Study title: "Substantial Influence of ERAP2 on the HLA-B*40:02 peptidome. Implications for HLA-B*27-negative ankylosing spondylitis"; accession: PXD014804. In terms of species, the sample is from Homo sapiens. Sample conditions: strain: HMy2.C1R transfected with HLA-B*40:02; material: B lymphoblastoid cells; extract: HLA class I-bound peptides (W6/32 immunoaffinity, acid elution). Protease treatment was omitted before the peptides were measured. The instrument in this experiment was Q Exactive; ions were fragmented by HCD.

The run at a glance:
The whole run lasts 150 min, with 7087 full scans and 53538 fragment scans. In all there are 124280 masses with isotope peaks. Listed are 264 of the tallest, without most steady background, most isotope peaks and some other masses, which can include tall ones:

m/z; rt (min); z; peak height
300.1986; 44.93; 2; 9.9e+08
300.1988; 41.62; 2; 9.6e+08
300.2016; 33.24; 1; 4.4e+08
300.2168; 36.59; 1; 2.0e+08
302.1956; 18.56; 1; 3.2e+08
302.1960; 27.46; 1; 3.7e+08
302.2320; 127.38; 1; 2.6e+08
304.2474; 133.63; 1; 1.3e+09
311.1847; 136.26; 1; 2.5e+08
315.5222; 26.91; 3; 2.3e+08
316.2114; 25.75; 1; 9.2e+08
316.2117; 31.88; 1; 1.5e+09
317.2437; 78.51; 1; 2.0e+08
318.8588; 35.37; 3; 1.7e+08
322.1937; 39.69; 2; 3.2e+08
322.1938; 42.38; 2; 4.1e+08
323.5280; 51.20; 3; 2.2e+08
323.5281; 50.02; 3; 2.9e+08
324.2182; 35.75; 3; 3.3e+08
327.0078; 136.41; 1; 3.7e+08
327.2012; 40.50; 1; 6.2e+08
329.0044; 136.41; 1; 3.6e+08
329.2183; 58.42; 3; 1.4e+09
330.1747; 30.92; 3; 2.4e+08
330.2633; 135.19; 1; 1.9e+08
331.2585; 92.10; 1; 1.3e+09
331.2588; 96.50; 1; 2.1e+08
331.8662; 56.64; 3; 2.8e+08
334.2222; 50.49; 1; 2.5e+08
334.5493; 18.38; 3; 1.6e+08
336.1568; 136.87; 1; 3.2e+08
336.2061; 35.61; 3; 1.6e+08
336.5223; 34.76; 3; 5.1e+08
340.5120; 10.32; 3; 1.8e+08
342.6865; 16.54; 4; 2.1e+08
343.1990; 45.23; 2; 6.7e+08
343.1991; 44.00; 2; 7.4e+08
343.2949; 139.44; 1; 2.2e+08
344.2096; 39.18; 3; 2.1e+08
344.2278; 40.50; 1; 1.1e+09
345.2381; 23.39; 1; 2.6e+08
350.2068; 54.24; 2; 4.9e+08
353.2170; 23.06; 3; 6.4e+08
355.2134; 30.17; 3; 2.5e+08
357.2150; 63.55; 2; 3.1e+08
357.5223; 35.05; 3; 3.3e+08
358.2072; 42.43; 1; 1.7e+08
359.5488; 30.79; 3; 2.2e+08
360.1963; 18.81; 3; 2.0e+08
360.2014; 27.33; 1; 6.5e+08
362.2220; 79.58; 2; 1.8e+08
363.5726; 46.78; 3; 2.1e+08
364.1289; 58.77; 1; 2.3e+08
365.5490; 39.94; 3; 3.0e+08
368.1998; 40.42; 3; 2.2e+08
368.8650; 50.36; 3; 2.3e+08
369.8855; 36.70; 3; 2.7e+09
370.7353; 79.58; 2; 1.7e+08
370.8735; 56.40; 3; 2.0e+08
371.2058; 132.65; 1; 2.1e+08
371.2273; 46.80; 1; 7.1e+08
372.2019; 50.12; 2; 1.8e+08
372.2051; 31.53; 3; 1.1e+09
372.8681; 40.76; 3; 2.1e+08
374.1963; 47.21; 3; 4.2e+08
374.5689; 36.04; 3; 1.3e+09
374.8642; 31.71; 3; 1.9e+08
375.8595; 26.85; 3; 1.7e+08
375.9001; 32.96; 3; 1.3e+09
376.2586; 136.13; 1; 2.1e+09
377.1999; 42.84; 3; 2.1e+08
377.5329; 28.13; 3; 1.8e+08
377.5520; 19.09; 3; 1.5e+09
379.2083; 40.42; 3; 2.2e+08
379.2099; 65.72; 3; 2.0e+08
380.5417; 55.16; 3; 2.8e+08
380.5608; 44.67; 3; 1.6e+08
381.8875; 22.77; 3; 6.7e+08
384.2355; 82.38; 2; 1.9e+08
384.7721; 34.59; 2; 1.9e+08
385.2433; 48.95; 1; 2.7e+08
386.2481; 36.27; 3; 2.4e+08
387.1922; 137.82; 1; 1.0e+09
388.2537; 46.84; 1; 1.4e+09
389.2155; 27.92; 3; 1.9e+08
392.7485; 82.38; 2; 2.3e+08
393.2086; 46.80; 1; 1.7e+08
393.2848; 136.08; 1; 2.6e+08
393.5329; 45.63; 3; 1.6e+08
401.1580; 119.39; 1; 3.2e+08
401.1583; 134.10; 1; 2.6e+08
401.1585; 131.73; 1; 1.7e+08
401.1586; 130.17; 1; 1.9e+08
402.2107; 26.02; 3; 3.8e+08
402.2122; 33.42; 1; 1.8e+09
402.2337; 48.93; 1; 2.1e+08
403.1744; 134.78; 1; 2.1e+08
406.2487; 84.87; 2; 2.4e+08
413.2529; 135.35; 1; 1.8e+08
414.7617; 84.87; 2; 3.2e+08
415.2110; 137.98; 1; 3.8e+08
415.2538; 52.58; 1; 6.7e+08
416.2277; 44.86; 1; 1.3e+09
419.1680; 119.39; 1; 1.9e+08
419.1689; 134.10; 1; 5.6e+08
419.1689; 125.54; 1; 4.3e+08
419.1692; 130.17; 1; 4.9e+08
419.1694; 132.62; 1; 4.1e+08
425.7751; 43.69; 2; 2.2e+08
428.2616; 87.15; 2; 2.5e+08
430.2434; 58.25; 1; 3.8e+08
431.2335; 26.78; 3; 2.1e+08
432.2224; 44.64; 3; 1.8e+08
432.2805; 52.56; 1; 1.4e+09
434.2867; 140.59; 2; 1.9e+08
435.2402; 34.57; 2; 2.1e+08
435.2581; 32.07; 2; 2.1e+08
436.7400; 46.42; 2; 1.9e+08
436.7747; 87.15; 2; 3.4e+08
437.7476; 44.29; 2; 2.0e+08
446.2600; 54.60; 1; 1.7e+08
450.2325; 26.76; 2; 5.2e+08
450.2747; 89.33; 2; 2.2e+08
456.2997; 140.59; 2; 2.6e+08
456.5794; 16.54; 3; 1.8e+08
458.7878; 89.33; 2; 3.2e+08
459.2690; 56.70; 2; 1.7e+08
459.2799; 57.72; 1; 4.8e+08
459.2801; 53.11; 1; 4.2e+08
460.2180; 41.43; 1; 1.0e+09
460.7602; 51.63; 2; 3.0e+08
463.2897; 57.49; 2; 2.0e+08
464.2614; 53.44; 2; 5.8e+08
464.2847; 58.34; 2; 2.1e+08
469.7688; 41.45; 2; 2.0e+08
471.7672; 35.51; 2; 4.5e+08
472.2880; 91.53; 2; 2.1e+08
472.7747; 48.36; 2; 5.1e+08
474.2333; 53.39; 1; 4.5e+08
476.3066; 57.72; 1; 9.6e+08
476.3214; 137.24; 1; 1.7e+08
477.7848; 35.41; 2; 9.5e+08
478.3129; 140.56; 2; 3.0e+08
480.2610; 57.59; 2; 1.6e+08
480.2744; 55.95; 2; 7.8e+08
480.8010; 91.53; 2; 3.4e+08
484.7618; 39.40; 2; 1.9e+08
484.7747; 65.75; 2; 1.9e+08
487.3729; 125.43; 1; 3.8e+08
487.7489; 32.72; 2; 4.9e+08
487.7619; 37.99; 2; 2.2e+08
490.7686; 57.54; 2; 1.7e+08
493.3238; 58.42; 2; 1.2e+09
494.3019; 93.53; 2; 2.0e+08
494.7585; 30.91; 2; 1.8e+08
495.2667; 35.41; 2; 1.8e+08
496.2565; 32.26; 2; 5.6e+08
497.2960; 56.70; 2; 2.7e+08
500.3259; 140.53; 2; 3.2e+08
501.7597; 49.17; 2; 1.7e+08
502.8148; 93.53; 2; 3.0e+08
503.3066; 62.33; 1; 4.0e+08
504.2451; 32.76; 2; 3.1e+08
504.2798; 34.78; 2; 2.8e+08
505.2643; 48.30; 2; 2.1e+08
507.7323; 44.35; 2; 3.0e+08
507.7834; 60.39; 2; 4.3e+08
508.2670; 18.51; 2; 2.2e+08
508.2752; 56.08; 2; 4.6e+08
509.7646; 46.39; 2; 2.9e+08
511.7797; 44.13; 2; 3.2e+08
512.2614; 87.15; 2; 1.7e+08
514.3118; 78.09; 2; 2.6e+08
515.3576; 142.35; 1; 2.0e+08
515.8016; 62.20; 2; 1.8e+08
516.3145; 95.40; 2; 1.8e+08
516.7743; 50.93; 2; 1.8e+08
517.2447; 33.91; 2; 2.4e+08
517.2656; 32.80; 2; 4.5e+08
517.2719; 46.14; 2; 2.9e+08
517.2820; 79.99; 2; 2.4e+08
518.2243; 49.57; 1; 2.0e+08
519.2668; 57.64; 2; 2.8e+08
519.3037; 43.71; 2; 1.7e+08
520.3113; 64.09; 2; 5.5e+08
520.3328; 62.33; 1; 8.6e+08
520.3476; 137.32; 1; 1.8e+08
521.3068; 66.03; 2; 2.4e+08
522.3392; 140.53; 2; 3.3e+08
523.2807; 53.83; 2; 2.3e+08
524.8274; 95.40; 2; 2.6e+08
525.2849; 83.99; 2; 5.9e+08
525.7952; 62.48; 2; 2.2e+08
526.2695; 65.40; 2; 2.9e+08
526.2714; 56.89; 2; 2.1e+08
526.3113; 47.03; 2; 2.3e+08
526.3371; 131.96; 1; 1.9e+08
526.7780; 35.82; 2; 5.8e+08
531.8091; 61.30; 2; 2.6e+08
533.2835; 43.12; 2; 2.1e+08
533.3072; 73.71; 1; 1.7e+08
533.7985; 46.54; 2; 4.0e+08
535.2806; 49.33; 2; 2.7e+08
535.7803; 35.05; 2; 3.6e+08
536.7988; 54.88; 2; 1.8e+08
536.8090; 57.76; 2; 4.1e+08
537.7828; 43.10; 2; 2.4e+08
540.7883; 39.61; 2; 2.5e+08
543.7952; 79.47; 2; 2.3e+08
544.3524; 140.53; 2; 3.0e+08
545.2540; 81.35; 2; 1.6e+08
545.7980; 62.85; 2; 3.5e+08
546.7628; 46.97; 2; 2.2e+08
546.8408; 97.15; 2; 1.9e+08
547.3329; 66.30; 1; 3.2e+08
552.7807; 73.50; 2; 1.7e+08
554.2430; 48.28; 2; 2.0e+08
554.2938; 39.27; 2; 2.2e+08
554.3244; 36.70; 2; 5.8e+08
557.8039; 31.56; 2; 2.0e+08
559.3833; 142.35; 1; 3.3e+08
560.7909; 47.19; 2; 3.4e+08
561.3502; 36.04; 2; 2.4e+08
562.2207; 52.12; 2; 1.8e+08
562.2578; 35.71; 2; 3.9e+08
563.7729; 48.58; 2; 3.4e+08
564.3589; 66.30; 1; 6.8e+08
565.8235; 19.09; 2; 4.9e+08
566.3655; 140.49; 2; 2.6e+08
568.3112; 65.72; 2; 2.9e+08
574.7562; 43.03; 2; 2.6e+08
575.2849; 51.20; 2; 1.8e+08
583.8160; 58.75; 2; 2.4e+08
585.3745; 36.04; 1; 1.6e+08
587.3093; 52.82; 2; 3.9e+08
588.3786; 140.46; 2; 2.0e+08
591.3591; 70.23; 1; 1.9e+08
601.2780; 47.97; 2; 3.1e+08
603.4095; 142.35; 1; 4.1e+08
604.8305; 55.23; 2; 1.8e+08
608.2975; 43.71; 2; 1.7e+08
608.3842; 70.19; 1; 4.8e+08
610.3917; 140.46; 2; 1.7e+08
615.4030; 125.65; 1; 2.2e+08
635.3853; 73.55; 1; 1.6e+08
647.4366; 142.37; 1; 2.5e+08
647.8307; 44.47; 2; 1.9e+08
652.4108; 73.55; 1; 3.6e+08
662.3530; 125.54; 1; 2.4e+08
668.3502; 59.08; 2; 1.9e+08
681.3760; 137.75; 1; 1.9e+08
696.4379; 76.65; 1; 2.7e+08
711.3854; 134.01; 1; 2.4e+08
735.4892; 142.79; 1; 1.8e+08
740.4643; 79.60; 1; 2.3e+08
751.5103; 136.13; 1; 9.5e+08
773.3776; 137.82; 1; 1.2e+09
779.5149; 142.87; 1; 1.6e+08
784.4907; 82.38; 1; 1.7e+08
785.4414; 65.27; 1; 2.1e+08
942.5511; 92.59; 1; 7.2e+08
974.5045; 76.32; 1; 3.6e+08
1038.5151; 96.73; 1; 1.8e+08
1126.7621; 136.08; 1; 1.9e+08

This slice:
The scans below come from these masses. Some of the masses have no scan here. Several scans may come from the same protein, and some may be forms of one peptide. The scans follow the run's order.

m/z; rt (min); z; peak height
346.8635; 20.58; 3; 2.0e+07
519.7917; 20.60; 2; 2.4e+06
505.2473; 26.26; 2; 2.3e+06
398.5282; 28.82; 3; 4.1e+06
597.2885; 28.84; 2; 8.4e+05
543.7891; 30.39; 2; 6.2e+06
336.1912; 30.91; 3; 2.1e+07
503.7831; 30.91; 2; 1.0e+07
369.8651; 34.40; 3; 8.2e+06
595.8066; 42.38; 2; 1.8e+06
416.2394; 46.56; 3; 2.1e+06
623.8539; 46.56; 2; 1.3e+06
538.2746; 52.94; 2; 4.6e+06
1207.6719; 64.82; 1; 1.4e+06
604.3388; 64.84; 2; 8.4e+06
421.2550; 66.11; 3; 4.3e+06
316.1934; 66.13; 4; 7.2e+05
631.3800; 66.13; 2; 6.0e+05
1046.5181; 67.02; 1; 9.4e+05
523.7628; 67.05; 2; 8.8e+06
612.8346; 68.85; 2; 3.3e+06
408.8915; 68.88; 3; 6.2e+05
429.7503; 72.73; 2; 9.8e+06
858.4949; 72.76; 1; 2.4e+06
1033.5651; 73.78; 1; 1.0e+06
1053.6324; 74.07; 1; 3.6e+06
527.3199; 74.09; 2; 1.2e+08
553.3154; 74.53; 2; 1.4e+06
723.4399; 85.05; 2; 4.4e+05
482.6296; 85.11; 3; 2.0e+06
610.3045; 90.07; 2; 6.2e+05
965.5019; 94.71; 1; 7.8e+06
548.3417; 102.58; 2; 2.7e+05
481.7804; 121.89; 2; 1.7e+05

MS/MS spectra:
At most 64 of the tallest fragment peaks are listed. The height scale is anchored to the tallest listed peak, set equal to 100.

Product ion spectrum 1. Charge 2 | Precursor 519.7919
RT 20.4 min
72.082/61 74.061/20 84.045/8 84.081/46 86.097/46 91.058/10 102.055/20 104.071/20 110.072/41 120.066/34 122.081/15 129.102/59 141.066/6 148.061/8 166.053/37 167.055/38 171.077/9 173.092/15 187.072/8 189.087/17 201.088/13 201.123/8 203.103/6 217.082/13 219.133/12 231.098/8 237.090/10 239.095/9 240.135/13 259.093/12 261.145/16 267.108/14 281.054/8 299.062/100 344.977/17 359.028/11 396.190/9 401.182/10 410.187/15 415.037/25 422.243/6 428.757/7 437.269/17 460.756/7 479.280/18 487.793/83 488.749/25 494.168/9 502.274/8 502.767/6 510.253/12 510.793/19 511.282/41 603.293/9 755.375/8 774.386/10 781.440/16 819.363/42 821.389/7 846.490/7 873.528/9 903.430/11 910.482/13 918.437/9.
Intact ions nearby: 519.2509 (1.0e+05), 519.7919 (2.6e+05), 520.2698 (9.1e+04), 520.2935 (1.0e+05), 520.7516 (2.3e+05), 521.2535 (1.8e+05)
Peak identities: y1 166.05, y2 237.09, y6 781.44, y7 910.48, b7 873.53, b7++ 437.27, y2-CH4SO 173.09, b2-H2O 240.14, b7-NH3++ 428.76, precursor-CH4SO++ 487.79, precursor-NH3++ 511.28, imm E-H2O 84.05, imm K-NH3 84.08, imm L/I 86.10, imm E 102.06
Peptide candidates: {"KEIRKFAM[+15.9949]": 0.99}

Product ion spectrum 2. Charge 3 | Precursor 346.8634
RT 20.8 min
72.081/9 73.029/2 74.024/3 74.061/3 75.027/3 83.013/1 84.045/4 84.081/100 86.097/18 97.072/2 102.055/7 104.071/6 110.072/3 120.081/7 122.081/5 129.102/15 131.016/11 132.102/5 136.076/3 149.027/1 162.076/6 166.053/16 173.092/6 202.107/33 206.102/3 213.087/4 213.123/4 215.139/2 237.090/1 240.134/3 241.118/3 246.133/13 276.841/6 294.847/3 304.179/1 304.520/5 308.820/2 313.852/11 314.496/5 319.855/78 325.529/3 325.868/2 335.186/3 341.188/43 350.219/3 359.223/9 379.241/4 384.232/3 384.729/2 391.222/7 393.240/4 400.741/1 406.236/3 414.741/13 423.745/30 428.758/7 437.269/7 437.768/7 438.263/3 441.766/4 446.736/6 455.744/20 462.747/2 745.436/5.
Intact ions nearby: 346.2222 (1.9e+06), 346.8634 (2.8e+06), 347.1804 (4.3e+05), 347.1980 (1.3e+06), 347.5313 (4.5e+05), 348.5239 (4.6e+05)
Same neutral mass as scan 1, at another charge and at about the same time. Recurring here: scan 1's b7++, y1 and y2.
Peak identities: y1 166.05, y2 237.09, y6++ 391.22, y7++ 455.74, b7++ 437.27, y2-CH4SO 173.09, y6-CH4SO++ 359.22, y7-CH4SO++ 423.75, y7-H2O++ 446.74, b2-H2O 240.13, b2-NH3 241.12, b6-NH3++ 393.24, b7-NH3++ 428.76, precursor-CH4SO+++ 325.53, precursor-NH3+++ 341.19, imm E-H2O 84.05, imm K-NH3 84.08, imm L/I 86.10, imm E 102.06, imm F 120.08, b7++ iso1 437.77
Peptide candidates: {"KEIRKFAM[+15.9949]": 0.99}

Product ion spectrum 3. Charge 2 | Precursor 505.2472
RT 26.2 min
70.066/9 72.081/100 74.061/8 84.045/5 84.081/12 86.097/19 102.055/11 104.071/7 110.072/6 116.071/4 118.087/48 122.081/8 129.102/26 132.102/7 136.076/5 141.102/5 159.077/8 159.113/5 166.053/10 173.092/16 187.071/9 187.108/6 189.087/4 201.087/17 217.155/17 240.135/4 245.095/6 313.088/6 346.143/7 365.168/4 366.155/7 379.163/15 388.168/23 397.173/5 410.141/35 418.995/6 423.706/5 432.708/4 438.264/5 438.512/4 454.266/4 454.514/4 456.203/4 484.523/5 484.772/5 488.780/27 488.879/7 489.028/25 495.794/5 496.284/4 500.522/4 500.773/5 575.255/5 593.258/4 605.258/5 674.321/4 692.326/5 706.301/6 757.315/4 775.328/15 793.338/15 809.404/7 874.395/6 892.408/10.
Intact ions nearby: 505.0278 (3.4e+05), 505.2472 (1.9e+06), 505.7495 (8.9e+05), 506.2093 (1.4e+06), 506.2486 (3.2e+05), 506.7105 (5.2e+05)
Peak identities: y1 118.09, y2 217.16, y7 809.40, b2 201.09, b5 605.26, b6 706.30, b7 793.34, b7++ 397.17, b8 892.41, b7-H2O 775.33, b7-H2O++ 388.17, b8-H2O 874.40, a2 173.09, internal SV-CO 159.11, internal SV 187.11, internal TS 189.09, imm V 72.08, imm T 74.06, imm E-H2O 84.05, imm K-NH3 84.08, imm E 102.06
Peptide candidates: {"AEKEM[+15.9949]TSVV": 0.99}

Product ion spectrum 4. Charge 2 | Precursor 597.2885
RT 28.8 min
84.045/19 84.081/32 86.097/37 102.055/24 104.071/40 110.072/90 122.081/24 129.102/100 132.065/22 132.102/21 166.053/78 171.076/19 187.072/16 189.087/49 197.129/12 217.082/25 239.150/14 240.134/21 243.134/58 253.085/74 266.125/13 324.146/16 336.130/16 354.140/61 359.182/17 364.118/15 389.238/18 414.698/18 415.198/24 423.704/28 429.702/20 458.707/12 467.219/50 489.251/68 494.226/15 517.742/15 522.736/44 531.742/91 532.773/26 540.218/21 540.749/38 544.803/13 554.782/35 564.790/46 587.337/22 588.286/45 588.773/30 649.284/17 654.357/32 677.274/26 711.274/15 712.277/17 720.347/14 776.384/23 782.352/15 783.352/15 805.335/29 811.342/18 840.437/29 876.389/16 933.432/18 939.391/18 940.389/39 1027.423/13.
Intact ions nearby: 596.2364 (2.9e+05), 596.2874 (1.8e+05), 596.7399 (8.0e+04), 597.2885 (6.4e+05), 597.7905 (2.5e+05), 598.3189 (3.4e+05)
Peak identities: y1 132.10, y3 389.24, y5 654.36, y6 840.44, y7++ 489.25, b2 217.08, b3 354.14, b4 540.22, b5 677.27, b6 805.34, b7 933.43, b7++ 467.22, b8++ 531.74, y2-H2O 243.13, b3-H2O 336.13, b7-NH3++ 458.71, b8-H2O++ 522.74, a2 189.09, a5 649.28, precursor-H2O++ 588.29, precursor-NH3++ 588.77, internal HQ 266.13, internal HW 324.15, imm E-H2O 84.05, imm K-NH3 84.08, imm L/I 86.10, imm E 102.06, imm H 110.07
Peptide candidates: {"SEHWHQKEL": 0.99}

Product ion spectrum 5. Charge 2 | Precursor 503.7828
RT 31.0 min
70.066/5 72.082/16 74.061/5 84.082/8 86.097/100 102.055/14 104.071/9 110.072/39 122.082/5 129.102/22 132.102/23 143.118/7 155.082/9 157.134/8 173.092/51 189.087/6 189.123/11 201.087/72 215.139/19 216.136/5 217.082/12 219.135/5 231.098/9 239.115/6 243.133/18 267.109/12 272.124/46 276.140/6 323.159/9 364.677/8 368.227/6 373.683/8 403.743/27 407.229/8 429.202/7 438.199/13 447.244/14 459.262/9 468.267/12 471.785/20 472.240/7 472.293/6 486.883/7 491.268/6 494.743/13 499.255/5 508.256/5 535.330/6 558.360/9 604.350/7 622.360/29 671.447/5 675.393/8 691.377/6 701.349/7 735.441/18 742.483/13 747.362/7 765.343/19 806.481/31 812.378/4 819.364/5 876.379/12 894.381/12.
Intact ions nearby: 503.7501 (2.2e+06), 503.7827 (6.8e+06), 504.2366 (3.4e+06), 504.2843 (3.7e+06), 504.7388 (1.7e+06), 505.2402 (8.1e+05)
Peak identities: y1 132.10, y3 407.23, y4 535.33, y5 622.36, y6 735.44, y6++ 368.23, y7 806.48, y7++ 403.74, y8++ 468.27, b2 201.09, b3 272.12, b5 472.24, y5-CH4SO 558.36, y5-H2O 604.35, y6-CH4SO 671.45, y7-CH4SO 742.48, y8-H2O++ 459.26, a2 173.09, precursor-CH4SO++ 471.79, internal SK 216.14, internal KM[+15.9949] 276.14, internal SKM[+15.9949]K 491.27, imm K-NH3 84.08, imm L/I 86.10, imm E 102.06
Peptide candidates: {"AEALSKM[+15.9949]KL": 0.99}

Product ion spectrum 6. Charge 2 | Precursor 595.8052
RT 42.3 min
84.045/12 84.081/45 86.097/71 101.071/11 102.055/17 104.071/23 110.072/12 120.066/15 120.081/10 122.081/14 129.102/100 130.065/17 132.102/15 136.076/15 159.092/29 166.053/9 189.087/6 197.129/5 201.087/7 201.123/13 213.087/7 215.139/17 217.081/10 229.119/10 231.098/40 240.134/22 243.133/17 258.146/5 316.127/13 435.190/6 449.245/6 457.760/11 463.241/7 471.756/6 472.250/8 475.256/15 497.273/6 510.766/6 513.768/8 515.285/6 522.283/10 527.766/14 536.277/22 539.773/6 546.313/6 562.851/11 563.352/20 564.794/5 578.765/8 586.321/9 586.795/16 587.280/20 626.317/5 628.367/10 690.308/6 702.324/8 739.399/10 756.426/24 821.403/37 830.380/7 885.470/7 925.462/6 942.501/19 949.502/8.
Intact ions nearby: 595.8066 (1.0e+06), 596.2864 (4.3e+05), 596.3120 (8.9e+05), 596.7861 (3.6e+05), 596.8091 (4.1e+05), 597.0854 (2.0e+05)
Peak identities: y1 120.07, y3 435.19, b2 258.15, b4 515.29, b5 628.37, b6 756.43, b7 942.50, b7++ 471.76, b8++ 536.28, y1-H2O 102.06, y2-H2O 231.10, b2-H2O 240.13, b4-H2O 497.27, b6-NH3 739.40, b7-NH3++ 463.24, b8-NH3++ 527.77, precursor-H2O++ 586.80, imm E-H2O 84.05, imm K-NH3 84.08, imm L/I 86.10, imm Q 101.07, imm W 159.09
Peptide candidates: {"KEKEIQWET": 0.99}

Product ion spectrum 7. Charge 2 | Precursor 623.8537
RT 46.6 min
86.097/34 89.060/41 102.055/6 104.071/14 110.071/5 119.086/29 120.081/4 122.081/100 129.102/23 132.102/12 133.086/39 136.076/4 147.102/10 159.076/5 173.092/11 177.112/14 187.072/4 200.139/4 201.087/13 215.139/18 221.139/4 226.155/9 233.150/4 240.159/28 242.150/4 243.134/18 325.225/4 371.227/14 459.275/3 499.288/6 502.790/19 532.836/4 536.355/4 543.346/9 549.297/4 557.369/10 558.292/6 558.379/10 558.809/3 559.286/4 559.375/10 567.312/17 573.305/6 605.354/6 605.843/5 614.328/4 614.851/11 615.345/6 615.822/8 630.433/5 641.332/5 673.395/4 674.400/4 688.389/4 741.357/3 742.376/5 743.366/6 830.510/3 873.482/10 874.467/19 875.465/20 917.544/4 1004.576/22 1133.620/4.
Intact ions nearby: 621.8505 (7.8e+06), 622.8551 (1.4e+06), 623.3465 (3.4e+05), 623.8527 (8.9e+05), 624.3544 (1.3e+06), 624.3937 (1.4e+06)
Peak identities: y1 132.10, y2 233.15, y5 630.43, y7 830.51, y8 917.54, y8++ 459.28, y9 1004.58, y9++ 502.79, y10 1133.62, y10++ 567.31, b2 243.13, b10-H2O++ 549.30, a2 215.14, precursor-H2O++ 614.85, precursor-NH3++ 615.35, imm L/I 86.10, imm E 102.06
Peptide candidates: {"IESSAEKRLTL": 0.99}

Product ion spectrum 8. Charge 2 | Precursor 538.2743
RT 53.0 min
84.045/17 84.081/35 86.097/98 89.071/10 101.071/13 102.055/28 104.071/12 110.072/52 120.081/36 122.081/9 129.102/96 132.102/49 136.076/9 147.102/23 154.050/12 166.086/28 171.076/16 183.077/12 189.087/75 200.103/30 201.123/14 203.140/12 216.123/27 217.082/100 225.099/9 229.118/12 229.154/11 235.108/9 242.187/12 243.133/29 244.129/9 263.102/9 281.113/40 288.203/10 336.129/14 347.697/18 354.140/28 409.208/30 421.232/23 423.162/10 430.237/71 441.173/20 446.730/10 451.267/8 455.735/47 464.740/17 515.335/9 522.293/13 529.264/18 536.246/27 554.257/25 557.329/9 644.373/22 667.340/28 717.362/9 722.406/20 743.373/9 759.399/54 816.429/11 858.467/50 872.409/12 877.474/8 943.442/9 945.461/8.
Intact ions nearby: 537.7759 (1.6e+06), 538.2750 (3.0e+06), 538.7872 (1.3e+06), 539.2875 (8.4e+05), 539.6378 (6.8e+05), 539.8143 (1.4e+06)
Peak identities: y1 166.09, y2 281.11, y3 409.21, y4 522.29, y6 722.41, y7++ 430.24, b2 217.08, b3 354.14, b4 441.17, b5 554.26, b6 667.34, b8++ 455.74, y2-H2O 263.10, y7-H2O++ 421.23, b3-H2O 336.13, b4-H2O 423.16, b5-H2O 536.25, b8-H2O++ 446.73, a2 189.09, precursor-H2O++ 529.26, internal SI 201.12, internal HS 225.10, internal IK 242.19, internal KD 244.13, internal HSII 451.27, imm E-H2O 84.05, imm K-NH3 84.08, imm L/I 86.10, imm E 102.06, imm H 110.07, imm F 120.08
Peptide candidates: {"SEHSIIKDF": 0.99}

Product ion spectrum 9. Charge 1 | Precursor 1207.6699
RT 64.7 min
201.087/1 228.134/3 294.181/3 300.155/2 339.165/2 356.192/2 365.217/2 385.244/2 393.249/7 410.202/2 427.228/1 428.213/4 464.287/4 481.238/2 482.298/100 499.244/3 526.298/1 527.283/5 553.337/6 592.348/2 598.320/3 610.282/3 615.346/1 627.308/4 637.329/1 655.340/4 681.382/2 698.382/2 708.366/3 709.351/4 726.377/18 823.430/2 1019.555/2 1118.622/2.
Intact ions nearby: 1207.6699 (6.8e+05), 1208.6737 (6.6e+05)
Peak identities: y4 385.24, y5 482.30, y6 553.34, b2 201.09, b3 300.16, b4 428.21, b5 527.28, b6 655.34, b7 726.38, b8 823.43, b10 1019.56, b11 1118.62, b6-H2O 637.33, b7-H2O 708.37, b7-NH3 709.35, a7 698.38, internal VQ 228.13, internal PPV 294.18, internal QVQ 356.19, internal APPV 365.22, internal PPVV 393.25, internal QVQA 427.23
Peptide candidates: {"AEVQVQAPPVVA": 0.99}

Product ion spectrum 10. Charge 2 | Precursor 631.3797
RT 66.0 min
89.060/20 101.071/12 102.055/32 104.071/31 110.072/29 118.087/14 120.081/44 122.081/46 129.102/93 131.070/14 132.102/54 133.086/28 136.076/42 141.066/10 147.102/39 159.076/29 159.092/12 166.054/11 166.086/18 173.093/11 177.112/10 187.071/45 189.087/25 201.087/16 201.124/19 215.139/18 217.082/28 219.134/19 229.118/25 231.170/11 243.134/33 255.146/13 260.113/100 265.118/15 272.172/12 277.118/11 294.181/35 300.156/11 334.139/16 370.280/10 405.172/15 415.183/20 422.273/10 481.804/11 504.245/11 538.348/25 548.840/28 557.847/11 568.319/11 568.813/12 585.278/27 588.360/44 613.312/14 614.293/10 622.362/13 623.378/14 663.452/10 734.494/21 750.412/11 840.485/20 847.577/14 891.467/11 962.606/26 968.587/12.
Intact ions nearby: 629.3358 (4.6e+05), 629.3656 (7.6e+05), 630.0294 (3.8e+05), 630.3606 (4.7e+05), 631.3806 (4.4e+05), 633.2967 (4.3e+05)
Peak identities: y1 166.09, y2 294.18, y3 422.27, y5 663.45, y6 734.49, y7 847.58, y8 962.61, y8++ 481.80, y9++ 538.35, b2 187.07, b3 300.16, b4 415.18, b8 840.49, b9 968.59, b10++ 548.84, a2 159.08, internal KLK 370.28, imm E 102.06, imm F 120.08
Peptide candidates: {"GEIDLAKLKKF": 0.99}

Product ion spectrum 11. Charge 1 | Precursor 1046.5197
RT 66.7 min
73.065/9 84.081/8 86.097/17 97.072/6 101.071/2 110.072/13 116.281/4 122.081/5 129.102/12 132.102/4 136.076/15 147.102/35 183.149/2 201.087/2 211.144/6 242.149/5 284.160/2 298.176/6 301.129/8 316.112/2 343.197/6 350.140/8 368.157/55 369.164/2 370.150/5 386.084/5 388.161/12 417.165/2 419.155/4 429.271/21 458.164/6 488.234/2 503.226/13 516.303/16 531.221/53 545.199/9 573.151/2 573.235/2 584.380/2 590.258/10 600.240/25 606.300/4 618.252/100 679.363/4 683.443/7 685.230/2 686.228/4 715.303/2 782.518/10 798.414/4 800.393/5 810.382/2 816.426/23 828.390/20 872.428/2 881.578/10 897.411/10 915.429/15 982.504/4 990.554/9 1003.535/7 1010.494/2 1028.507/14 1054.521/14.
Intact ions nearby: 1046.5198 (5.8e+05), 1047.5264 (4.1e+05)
Peak identities: y1 132.10, y4 429.27, y5 516.30, y6 679.36, y7 816.43, b3 368.16, b4 531.22, b5 618.25, b6 715.30, b7 828.39, b8 915.43, y7-H2O 798.41, b5-H2O 600.24, b7-H2O 810.38, b8-H2O 897.41, a4 503.23, a5 590.26, a7 800.39, precursor-H2O 1028.51, internal PL-CO 183.15, internal PL 211.14, internal SPL 298.18, internal HY 301.13, internal HYS-H2O 370.15, internal HYS 388.16, imm L/I 86.10, imm H 110.07, imm Y 136.08
Peptide candidates: {"TEHYSPLSL": 0.99}

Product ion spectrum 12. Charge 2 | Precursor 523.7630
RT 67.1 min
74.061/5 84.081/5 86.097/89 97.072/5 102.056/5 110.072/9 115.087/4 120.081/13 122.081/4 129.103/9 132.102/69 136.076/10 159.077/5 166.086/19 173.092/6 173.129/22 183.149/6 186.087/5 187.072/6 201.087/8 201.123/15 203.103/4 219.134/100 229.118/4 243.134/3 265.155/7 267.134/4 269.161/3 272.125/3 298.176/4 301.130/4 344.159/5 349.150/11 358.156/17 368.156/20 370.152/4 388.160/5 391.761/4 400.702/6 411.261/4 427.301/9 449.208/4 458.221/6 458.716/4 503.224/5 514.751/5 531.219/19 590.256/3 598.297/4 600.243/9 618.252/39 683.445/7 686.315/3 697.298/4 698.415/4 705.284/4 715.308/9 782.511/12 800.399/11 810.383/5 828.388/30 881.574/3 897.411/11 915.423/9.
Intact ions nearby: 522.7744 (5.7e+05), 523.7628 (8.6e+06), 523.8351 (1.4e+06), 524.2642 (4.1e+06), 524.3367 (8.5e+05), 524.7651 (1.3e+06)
The same neutral mass as scan 11, at another charge and at about the same time. Recurring here: that scan's b3, b4, b5, b6, b7, b8 and y1.
Peak identities: y1 132.10, y2 219.13, b3 368.16, b4 531.22, b5 618.25, b6 715.31, b6++ 358.16, b7 828.39, b8 915.42, y2-H2O 201.12, y4-H2O 411.26, b5-H2O 600.24, b6-H2O 697.30, b6-H2O++ 349.15, b7-H2O 810.38, b8-H2O 897.41, b8-H2O++ 449.21, a1 74.06, a2 203.10, a4 503.22, a5 590.26, a7 800.40, precursor-H2O++ 514.75, internal SPL 298.18, internal HY 301.13, internal HYS-H2O 370.15, internal HYS 388.16, imm L/I 86.10, imm E 102.06, imm H 110.07, imm Y 136.08
Peptide candidates: {"TEHYSPLSL": 0.99}

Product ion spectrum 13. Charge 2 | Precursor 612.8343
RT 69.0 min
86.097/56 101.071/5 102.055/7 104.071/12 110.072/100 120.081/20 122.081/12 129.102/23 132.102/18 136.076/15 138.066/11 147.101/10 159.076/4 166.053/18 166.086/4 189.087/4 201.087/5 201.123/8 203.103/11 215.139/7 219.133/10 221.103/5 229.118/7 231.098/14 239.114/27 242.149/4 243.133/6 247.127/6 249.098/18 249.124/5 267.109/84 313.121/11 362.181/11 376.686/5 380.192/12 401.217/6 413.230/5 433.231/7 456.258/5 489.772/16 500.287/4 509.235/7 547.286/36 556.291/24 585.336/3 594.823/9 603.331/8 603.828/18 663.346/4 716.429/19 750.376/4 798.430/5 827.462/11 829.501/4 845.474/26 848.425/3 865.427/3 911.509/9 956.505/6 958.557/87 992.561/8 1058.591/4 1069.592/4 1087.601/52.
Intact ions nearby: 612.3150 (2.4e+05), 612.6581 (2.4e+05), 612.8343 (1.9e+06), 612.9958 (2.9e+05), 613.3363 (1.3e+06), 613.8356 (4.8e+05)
Peak identities: y1 132.10, y2 247.13, y6 716.43, y7 845.47, y8 958.56, y9 1087.60, b2 267.11, b3 380.19, b4 509.24, b6++ 376.69, b7++ 433.23, b8++ 489.77, b9++ 547.29, y2-H2O 229.12, y7-H2O 827.46, y9-H2O 1069.59, b2-H2O 249.10, b3-H2O 362.18, b7-NH3 848.43, a2 239.11, precursor-H2O++ 603.83, internal EI-CO 215.14, internal EI 243.13, imm L/I 86.10, imm E 102.06, imm H 110.07
Peptide candidates: {"HEIESRILDL": 0.99}

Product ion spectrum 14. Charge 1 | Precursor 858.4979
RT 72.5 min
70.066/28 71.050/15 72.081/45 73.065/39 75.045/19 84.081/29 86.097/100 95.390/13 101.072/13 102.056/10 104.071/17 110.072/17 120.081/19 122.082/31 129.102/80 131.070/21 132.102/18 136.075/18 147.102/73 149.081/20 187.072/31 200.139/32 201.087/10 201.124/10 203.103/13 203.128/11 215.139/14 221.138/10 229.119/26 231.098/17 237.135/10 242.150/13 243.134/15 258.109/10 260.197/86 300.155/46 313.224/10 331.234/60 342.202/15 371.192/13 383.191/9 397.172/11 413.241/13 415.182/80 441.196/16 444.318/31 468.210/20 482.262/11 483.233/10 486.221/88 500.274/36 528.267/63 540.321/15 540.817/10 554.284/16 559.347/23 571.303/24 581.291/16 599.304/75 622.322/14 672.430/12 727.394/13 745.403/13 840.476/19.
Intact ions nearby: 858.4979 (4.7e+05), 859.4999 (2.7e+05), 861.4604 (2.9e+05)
Relative to scan 10, the neutral mass is about 403.25 Da lighter. The peaks in common include that scan's b2, b3 and b4. Shifted by that mass: scan 10's y5 to 260.20 (y2 here), y6 to 331.23 (y3 here), y7 to 444.32 (y4 here), y8 to 559.35 (y5 here).
Peak identities: y1 132.10, y2 260.20, y3 331.23, y4 444.32, y5 559.35, y6 672.43, b2 187.07, b3 300.16, b4 415.18, b5 528.27, b6 599.30, b7 727.39, y3-H2O 313.22, b4-H2O 397.17, b6-H2O 581.29, a5 500.27, precursor-H2O 840.48, internal IDL 342.20, internal IDLA 413.24, imm K-NH3 84.08, imm L/I 86.10, imm E 102.06
Peptide candidates: {"GEIDLAKL": 0.90}

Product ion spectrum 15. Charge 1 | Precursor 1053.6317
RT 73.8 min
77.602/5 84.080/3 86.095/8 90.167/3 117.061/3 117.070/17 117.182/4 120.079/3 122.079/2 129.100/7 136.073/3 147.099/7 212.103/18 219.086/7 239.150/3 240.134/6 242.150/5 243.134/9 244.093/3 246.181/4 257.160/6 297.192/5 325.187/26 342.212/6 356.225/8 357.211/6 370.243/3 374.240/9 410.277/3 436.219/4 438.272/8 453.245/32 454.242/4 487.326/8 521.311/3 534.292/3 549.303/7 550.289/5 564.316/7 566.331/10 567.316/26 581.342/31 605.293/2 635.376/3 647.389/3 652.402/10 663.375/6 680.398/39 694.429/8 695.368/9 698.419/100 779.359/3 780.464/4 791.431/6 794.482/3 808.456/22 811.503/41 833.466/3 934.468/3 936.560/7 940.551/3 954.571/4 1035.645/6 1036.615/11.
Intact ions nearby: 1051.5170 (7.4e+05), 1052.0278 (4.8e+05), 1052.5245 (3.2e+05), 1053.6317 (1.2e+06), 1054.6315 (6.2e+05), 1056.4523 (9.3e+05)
Peak identities: y2 246.18, y3 374.24, y4 487.33, y6 698.42, y7 811.50, y8 940.55, b2 243.13, b5 567.32, b6 680.40, b7 808.46, b8 936.56, y7-NH3 794.48, b5-H2O 549.30, b5-NH3 550.29, b6-NH3 663.38, b7-NH3 791.43, a6 652.40, a7 780.46, precursor-NH3 1036.62, internal PN 212.10, internal IQ 242.15, internal QK 257.16, internal LPN 325.19, internal IQK 370.24, internal LPNI 438.27, internal PNIQ 453.25, internal PNIQK 581.34, imm K-NH3 84.08, imm L/I 86.10
Peptide candidates: {"IELPNIQKV": 0.99}

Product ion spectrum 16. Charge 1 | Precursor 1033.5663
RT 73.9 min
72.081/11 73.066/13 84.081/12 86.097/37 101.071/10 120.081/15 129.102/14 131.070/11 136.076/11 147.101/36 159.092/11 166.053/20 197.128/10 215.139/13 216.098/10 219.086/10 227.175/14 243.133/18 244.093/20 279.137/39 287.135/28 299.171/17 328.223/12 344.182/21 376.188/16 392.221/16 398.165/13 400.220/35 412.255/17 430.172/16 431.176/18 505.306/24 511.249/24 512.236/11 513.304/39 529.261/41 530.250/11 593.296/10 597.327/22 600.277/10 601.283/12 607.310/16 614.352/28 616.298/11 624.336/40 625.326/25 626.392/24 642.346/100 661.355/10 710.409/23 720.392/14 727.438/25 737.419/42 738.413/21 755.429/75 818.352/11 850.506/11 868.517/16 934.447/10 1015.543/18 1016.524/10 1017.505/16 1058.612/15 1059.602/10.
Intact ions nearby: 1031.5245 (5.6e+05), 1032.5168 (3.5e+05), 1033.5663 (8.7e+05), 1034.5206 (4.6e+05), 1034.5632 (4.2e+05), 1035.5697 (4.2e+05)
Peak identities: y1 166.05, y2 279.14, y3 392.22, y4 505.31, b2 243.13, b3 344.18, b5 529.26, b6 642.35, b7 755.43, b8 868.52, y3-CH4SO 328.22, b5-H2O 511.25, b5-NH3 512.24, b6-H2O 624.34, b6-NH3 625.33, b7-H2O 737.42, b8-H2O 850.51, a2 215.14, a6 614.35, a7 727.44, precursor-H2O 1015.54, precursor-NH3 1016.52, internal LI 227.18, internal TGQ 287.14, internal GQL 299.17, internal TGQL 400.22, internal GQLI 412.26, imm L/I 86.10, imm Q 101.07
Peptide candidates: {"LETGQLIIM[+15.9949]": 0.90}

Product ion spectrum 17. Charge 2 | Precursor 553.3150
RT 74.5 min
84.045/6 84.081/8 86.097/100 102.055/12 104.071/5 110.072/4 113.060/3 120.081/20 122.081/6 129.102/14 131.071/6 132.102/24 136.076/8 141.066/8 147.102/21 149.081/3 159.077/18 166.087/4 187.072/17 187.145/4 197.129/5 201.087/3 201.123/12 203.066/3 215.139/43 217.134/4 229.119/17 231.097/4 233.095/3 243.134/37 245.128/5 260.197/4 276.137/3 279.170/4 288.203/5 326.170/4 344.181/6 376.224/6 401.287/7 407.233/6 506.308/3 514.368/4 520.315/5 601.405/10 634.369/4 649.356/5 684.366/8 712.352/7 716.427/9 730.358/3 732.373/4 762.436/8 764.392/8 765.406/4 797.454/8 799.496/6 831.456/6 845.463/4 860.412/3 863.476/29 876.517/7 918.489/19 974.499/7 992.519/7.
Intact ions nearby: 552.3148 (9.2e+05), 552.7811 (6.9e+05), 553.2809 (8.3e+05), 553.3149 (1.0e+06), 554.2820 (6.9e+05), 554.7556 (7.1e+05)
Peak identities: y1 132.10, y2 260.20, y3 407.23, y4 520.32, y5 649.36, y6 762.44, y7 863.48, y8 992.52, b2 243.13, b3 344.18, y7-CH4SO 799.50, y7-H2O 845.46, b3-H2O 326.17, a2 215.14, internal ET 231.10, internal M[+15.9949]K 276.14, imm E-H2O 84.05, imm K-NH3 84.08, imm L/I 86.10, imm E 102.06
Peptide candidates: {"LETLEIM[+15.9949]KL": 0.99}
Probably mixed in: GESDDSILRL, 2+, precursor 552.78. Ions: b2 187.07, y2 288.20, y3 401.29, y4 514.37, y5 601.41, y6 716.43, y7 831.46, y8 918.49

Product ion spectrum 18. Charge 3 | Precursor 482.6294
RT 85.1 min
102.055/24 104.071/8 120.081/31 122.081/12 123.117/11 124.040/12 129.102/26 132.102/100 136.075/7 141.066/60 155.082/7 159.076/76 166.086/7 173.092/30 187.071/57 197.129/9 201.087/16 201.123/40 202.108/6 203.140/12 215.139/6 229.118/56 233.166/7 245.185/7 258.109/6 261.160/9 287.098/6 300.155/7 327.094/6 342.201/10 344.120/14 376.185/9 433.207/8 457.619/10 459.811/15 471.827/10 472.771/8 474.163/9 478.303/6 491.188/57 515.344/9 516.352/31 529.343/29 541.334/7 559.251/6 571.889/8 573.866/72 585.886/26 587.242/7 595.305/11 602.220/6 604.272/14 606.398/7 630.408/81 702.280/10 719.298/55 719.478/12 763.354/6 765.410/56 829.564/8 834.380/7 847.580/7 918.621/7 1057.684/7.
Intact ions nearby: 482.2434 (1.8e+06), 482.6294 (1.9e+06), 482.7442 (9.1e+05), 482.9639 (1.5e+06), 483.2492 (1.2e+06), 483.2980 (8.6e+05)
Against scan 10, this peptide measures about 184.12 Da heavier. Shared peaks include that scan's b2 and b3. Moved by the same mass, divided by the ion's charge: scan 10's y2 to 478.30 (y4 here), y3 to 606.40 (y5 here), y5 to 847.58 (y7 here), y6 to 918.62 (y8 here), y8++ to 573.87 (y10++ here).
Peak identities: y2 203.14, y4 478.30, y5 606.40, y6 719.48, y7 847.58, y8 918.62, y8++ 459.81, y9++ 516.35, y10++ 573.87, y11++ 630.41, b2 187.07, b3 300.16, a2 159.08, internal IDL 342.20, imm E 102.06, imm F 120.08
Peptide candidates: {"GEIDLAKLKKFIA": 0.99}

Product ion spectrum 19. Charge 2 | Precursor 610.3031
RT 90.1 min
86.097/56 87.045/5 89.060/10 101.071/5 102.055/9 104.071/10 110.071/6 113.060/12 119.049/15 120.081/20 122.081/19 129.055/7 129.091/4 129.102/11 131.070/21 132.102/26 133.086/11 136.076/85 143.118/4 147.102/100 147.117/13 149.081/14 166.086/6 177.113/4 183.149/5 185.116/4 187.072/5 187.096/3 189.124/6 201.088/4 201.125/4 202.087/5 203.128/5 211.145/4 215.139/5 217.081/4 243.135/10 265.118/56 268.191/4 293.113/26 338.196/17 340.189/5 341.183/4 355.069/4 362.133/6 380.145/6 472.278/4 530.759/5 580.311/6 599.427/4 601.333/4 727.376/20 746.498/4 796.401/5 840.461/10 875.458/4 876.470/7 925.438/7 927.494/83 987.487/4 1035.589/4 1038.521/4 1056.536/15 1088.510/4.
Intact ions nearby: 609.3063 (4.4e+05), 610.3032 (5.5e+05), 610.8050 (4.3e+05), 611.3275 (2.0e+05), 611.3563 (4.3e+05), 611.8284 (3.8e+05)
Peak identities: y1 132.10, y4 580.31, y5 727.38, y6 840.46, y7 927.49, y8 1056.54, b2 293.11, b3 380.15, b6 796.40, b7 925.44, b8 1088.51, y8-H2O 1038.52, b3-H2O 362.13, a2 265.12, internal SL 201.13, internal ES 217.08, imm L/I 86.10, imm E 102.06, imm F 120.08, imm Y 136.08
Peptide candidates: {"YESLFREYL": 0.99}

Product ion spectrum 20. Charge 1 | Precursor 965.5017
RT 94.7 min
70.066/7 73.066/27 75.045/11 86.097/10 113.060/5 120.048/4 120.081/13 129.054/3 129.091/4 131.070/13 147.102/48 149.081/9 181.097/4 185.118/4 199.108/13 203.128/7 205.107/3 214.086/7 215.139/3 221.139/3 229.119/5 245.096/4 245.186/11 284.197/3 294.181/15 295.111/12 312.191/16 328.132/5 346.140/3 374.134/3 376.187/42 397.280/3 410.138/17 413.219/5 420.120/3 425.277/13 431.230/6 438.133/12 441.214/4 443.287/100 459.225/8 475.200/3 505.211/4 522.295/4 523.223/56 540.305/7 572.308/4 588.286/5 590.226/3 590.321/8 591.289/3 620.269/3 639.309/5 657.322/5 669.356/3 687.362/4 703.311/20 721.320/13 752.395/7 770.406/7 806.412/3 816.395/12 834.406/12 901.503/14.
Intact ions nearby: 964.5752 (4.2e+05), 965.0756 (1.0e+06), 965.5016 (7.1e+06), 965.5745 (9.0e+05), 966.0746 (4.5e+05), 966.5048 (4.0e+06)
Peak identities: y2 245.19, y4 443.29, y5 590.32, b2 229.12, b3 376.19, b4 523.22, b5 620.27, b6 721.32, b7 834.41, y4-H2O 425.28, y5-H2O 572.31, b4-CH4SO 459.23, b4-H2O 505.21, b6-CH4SO 657.32, b6-H2O 703.31, b7-CH4SO 770.41, b7-H2O 816.40, a7 806.41, precursor-CH4SO 901.50, internal PT-H2O 181.10, internal PT 199.11, internal TI 215.14, internal M[+15.9949]P 245.10, internal PTI-H2O 294.18, internal FM[+15.9949] 295.11, internal PTI 312.19, internal DFM[+15.9949] 410.14, imm P 70.07, imm L/I 86.10, imm F 120.08
Peptide candidates: {"IDFM[+15.9949]PTIL": 0.99}

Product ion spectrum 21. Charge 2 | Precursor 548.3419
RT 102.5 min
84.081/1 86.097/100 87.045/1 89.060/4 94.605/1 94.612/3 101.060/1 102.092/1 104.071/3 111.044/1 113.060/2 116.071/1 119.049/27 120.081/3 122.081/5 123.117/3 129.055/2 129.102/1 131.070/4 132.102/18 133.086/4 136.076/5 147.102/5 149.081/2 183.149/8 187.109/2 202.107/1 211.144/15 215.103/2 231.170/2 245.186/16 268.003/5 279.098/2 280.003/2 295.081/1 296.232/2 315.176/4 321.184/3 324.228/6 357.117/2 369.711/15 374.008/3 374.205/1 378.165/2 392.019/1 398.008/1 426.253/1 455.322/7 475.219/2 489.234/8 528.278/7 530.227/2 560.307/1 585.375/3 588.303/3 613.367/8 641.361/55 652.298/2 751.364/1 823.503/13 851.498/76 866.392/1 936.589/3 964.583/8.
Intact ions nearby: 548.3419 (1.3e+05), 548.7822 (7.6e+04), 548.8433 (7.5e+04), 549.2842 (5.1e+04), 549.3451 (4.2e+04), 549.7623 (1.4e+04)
Peak identities: y1 132.10, y2 245.19, y4 455.32, b4 528.28, b5 641.36, b5++ 321.18, b6++ 369.71, b7 851.50, b7++ 426.25, b8 964.58, a5 613.37, a7 823.50, a8 936.59, internal IP-CO 183.15, internal IP 211.14, internal LIP 324.23, imm L/I 86.10
Peptide candidates: {"REELIPLIL": 0.98}

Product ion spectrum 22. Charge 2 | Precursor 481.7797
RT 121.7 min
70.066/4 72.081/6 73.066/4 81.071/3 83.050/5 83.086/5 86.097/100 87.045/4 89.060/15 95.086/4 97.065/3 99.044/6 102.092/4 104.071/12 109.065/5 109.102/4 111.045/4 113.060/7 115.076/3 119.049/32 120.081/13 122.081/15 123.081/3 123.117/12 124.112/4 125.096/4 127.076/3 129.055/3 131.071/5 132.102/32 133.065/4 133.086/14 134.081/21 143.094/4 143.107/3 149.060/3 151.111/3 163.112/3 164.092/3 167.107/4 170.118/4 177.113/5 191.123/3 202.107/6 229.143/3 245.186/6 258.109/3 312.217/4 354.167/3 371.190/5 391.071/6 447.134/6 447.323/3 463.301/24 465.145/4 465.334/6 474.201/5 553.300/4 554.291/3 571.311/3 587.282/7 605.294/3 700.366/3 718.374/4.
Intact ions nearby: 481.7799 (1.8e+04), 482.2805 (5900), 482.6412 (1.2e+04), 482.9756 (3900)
Peak identities: y1 132.10, y2 245.19, b2 258.11, b3 371.19, b5 571.31, b6 718.37, b3-NH3 354.17, b5-H2O 553.30, b5-NH3 554.29, b6-H2O 700.37, imm L/I 86.10, imm F 120.08
Peptide candidates: {"QELLSFLL": 0.95}

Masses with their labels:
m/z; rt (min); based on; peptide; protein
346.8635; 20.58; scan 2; KEIRKFAM[+15.9949]; RPL31
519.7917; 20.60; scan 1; KEIRKFAM[+15.9949]; RPL31
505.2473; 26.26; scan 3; AEKEM[+15.9949]TSVV; BAZ2A
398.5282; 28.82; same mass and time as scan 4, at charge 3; SEHWHQKEL; NFIL3
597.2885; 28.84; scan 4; SEHWHQKEL; NFIL3
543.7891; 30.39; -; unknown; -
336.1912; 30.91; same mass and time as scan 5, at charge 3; AEALSKM[+15.9949]KL; MCM5
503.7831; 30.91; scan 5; AEALSKM[+15.9949]KL; MCM5
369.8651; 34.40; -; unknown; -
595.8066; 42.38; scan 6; KEKEIQWET; OSBPL9
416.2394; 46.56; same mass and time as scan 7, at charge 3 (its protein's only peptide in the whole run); IESSAEKRLTL; FOXO1 (rests on one peptide)
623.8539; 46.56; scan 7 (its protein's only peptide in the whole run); IESSAEKRLTL; FOXO1 (rests on one peptide)
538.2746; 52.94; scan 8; SEHSIIKDF; MCM5
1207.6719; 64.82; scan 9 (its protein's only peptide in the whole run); AEVQVQAPPVVA; OXA1L (rests on one peptide)
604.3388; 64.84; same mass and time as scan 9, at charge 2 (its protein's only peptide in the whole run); AEVQVQAPPVVA; OXA1L (rests on one peptide)
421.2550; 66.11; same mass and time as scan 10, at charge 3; GEIDLAKLKKF; MCM5
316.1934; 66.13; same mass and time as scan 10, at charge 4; GEIDLAKLKKF; MCM5
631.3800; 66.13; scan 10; GEIDLAKLKKF; MCM5
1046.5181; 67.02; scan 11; TEHYSPLSL; TTC13
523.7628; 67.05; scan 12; TEHYSPLSL; TTC13
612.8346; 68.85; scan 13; HEIESRILDL; STAT2
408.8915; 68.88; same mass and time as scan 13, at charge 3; HEIESRILDL; STAT2
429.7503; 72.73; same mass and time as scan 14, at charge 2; GEIDLAKL; MCM5
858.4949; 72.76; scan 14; GEIDLAKL; MCM5
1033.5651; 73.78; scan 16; LETGQLIIM[+15.9949]; USP11
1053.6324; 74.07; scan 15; IELPNIQKV; USP11
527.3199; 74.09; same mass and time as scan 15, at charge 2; IELPNIQKV; USP11
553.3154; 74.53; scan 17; LETLEIM[+15.9949]KL; PDPR
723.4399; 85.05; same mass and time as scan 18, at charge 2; GEIDLAKLKKFIA; MCM5
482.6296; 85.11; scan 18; GEIDLAKLKKFIA; MCM5
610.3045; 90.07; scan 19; YESLFREYL; MITD1
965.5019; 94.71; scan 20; IDFM[+15.9949]PTIL; MCM5
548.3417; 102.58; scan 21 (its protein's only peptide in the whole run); REELIPLIL; RELCH (rests on one peptide)
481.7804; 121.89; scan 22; QELLSFLL; USP11

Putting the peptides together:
- Scans 5, 8, 10, 14, 18 and 20: 6 peptides of DNA replication licensing factor MCM5 (MCM5, P33992). These scans cover residues 504-511, 552-564, 620-628 and 690-698 of its 734 residues.
- Scans 15, 16 and 22: 3 peptides of Ubiquitin carboxyl-terminal hydrolase 11 (USP11, P51784). These scans cover residues 184-192, 266-274 and 402-409 of its 963 residues.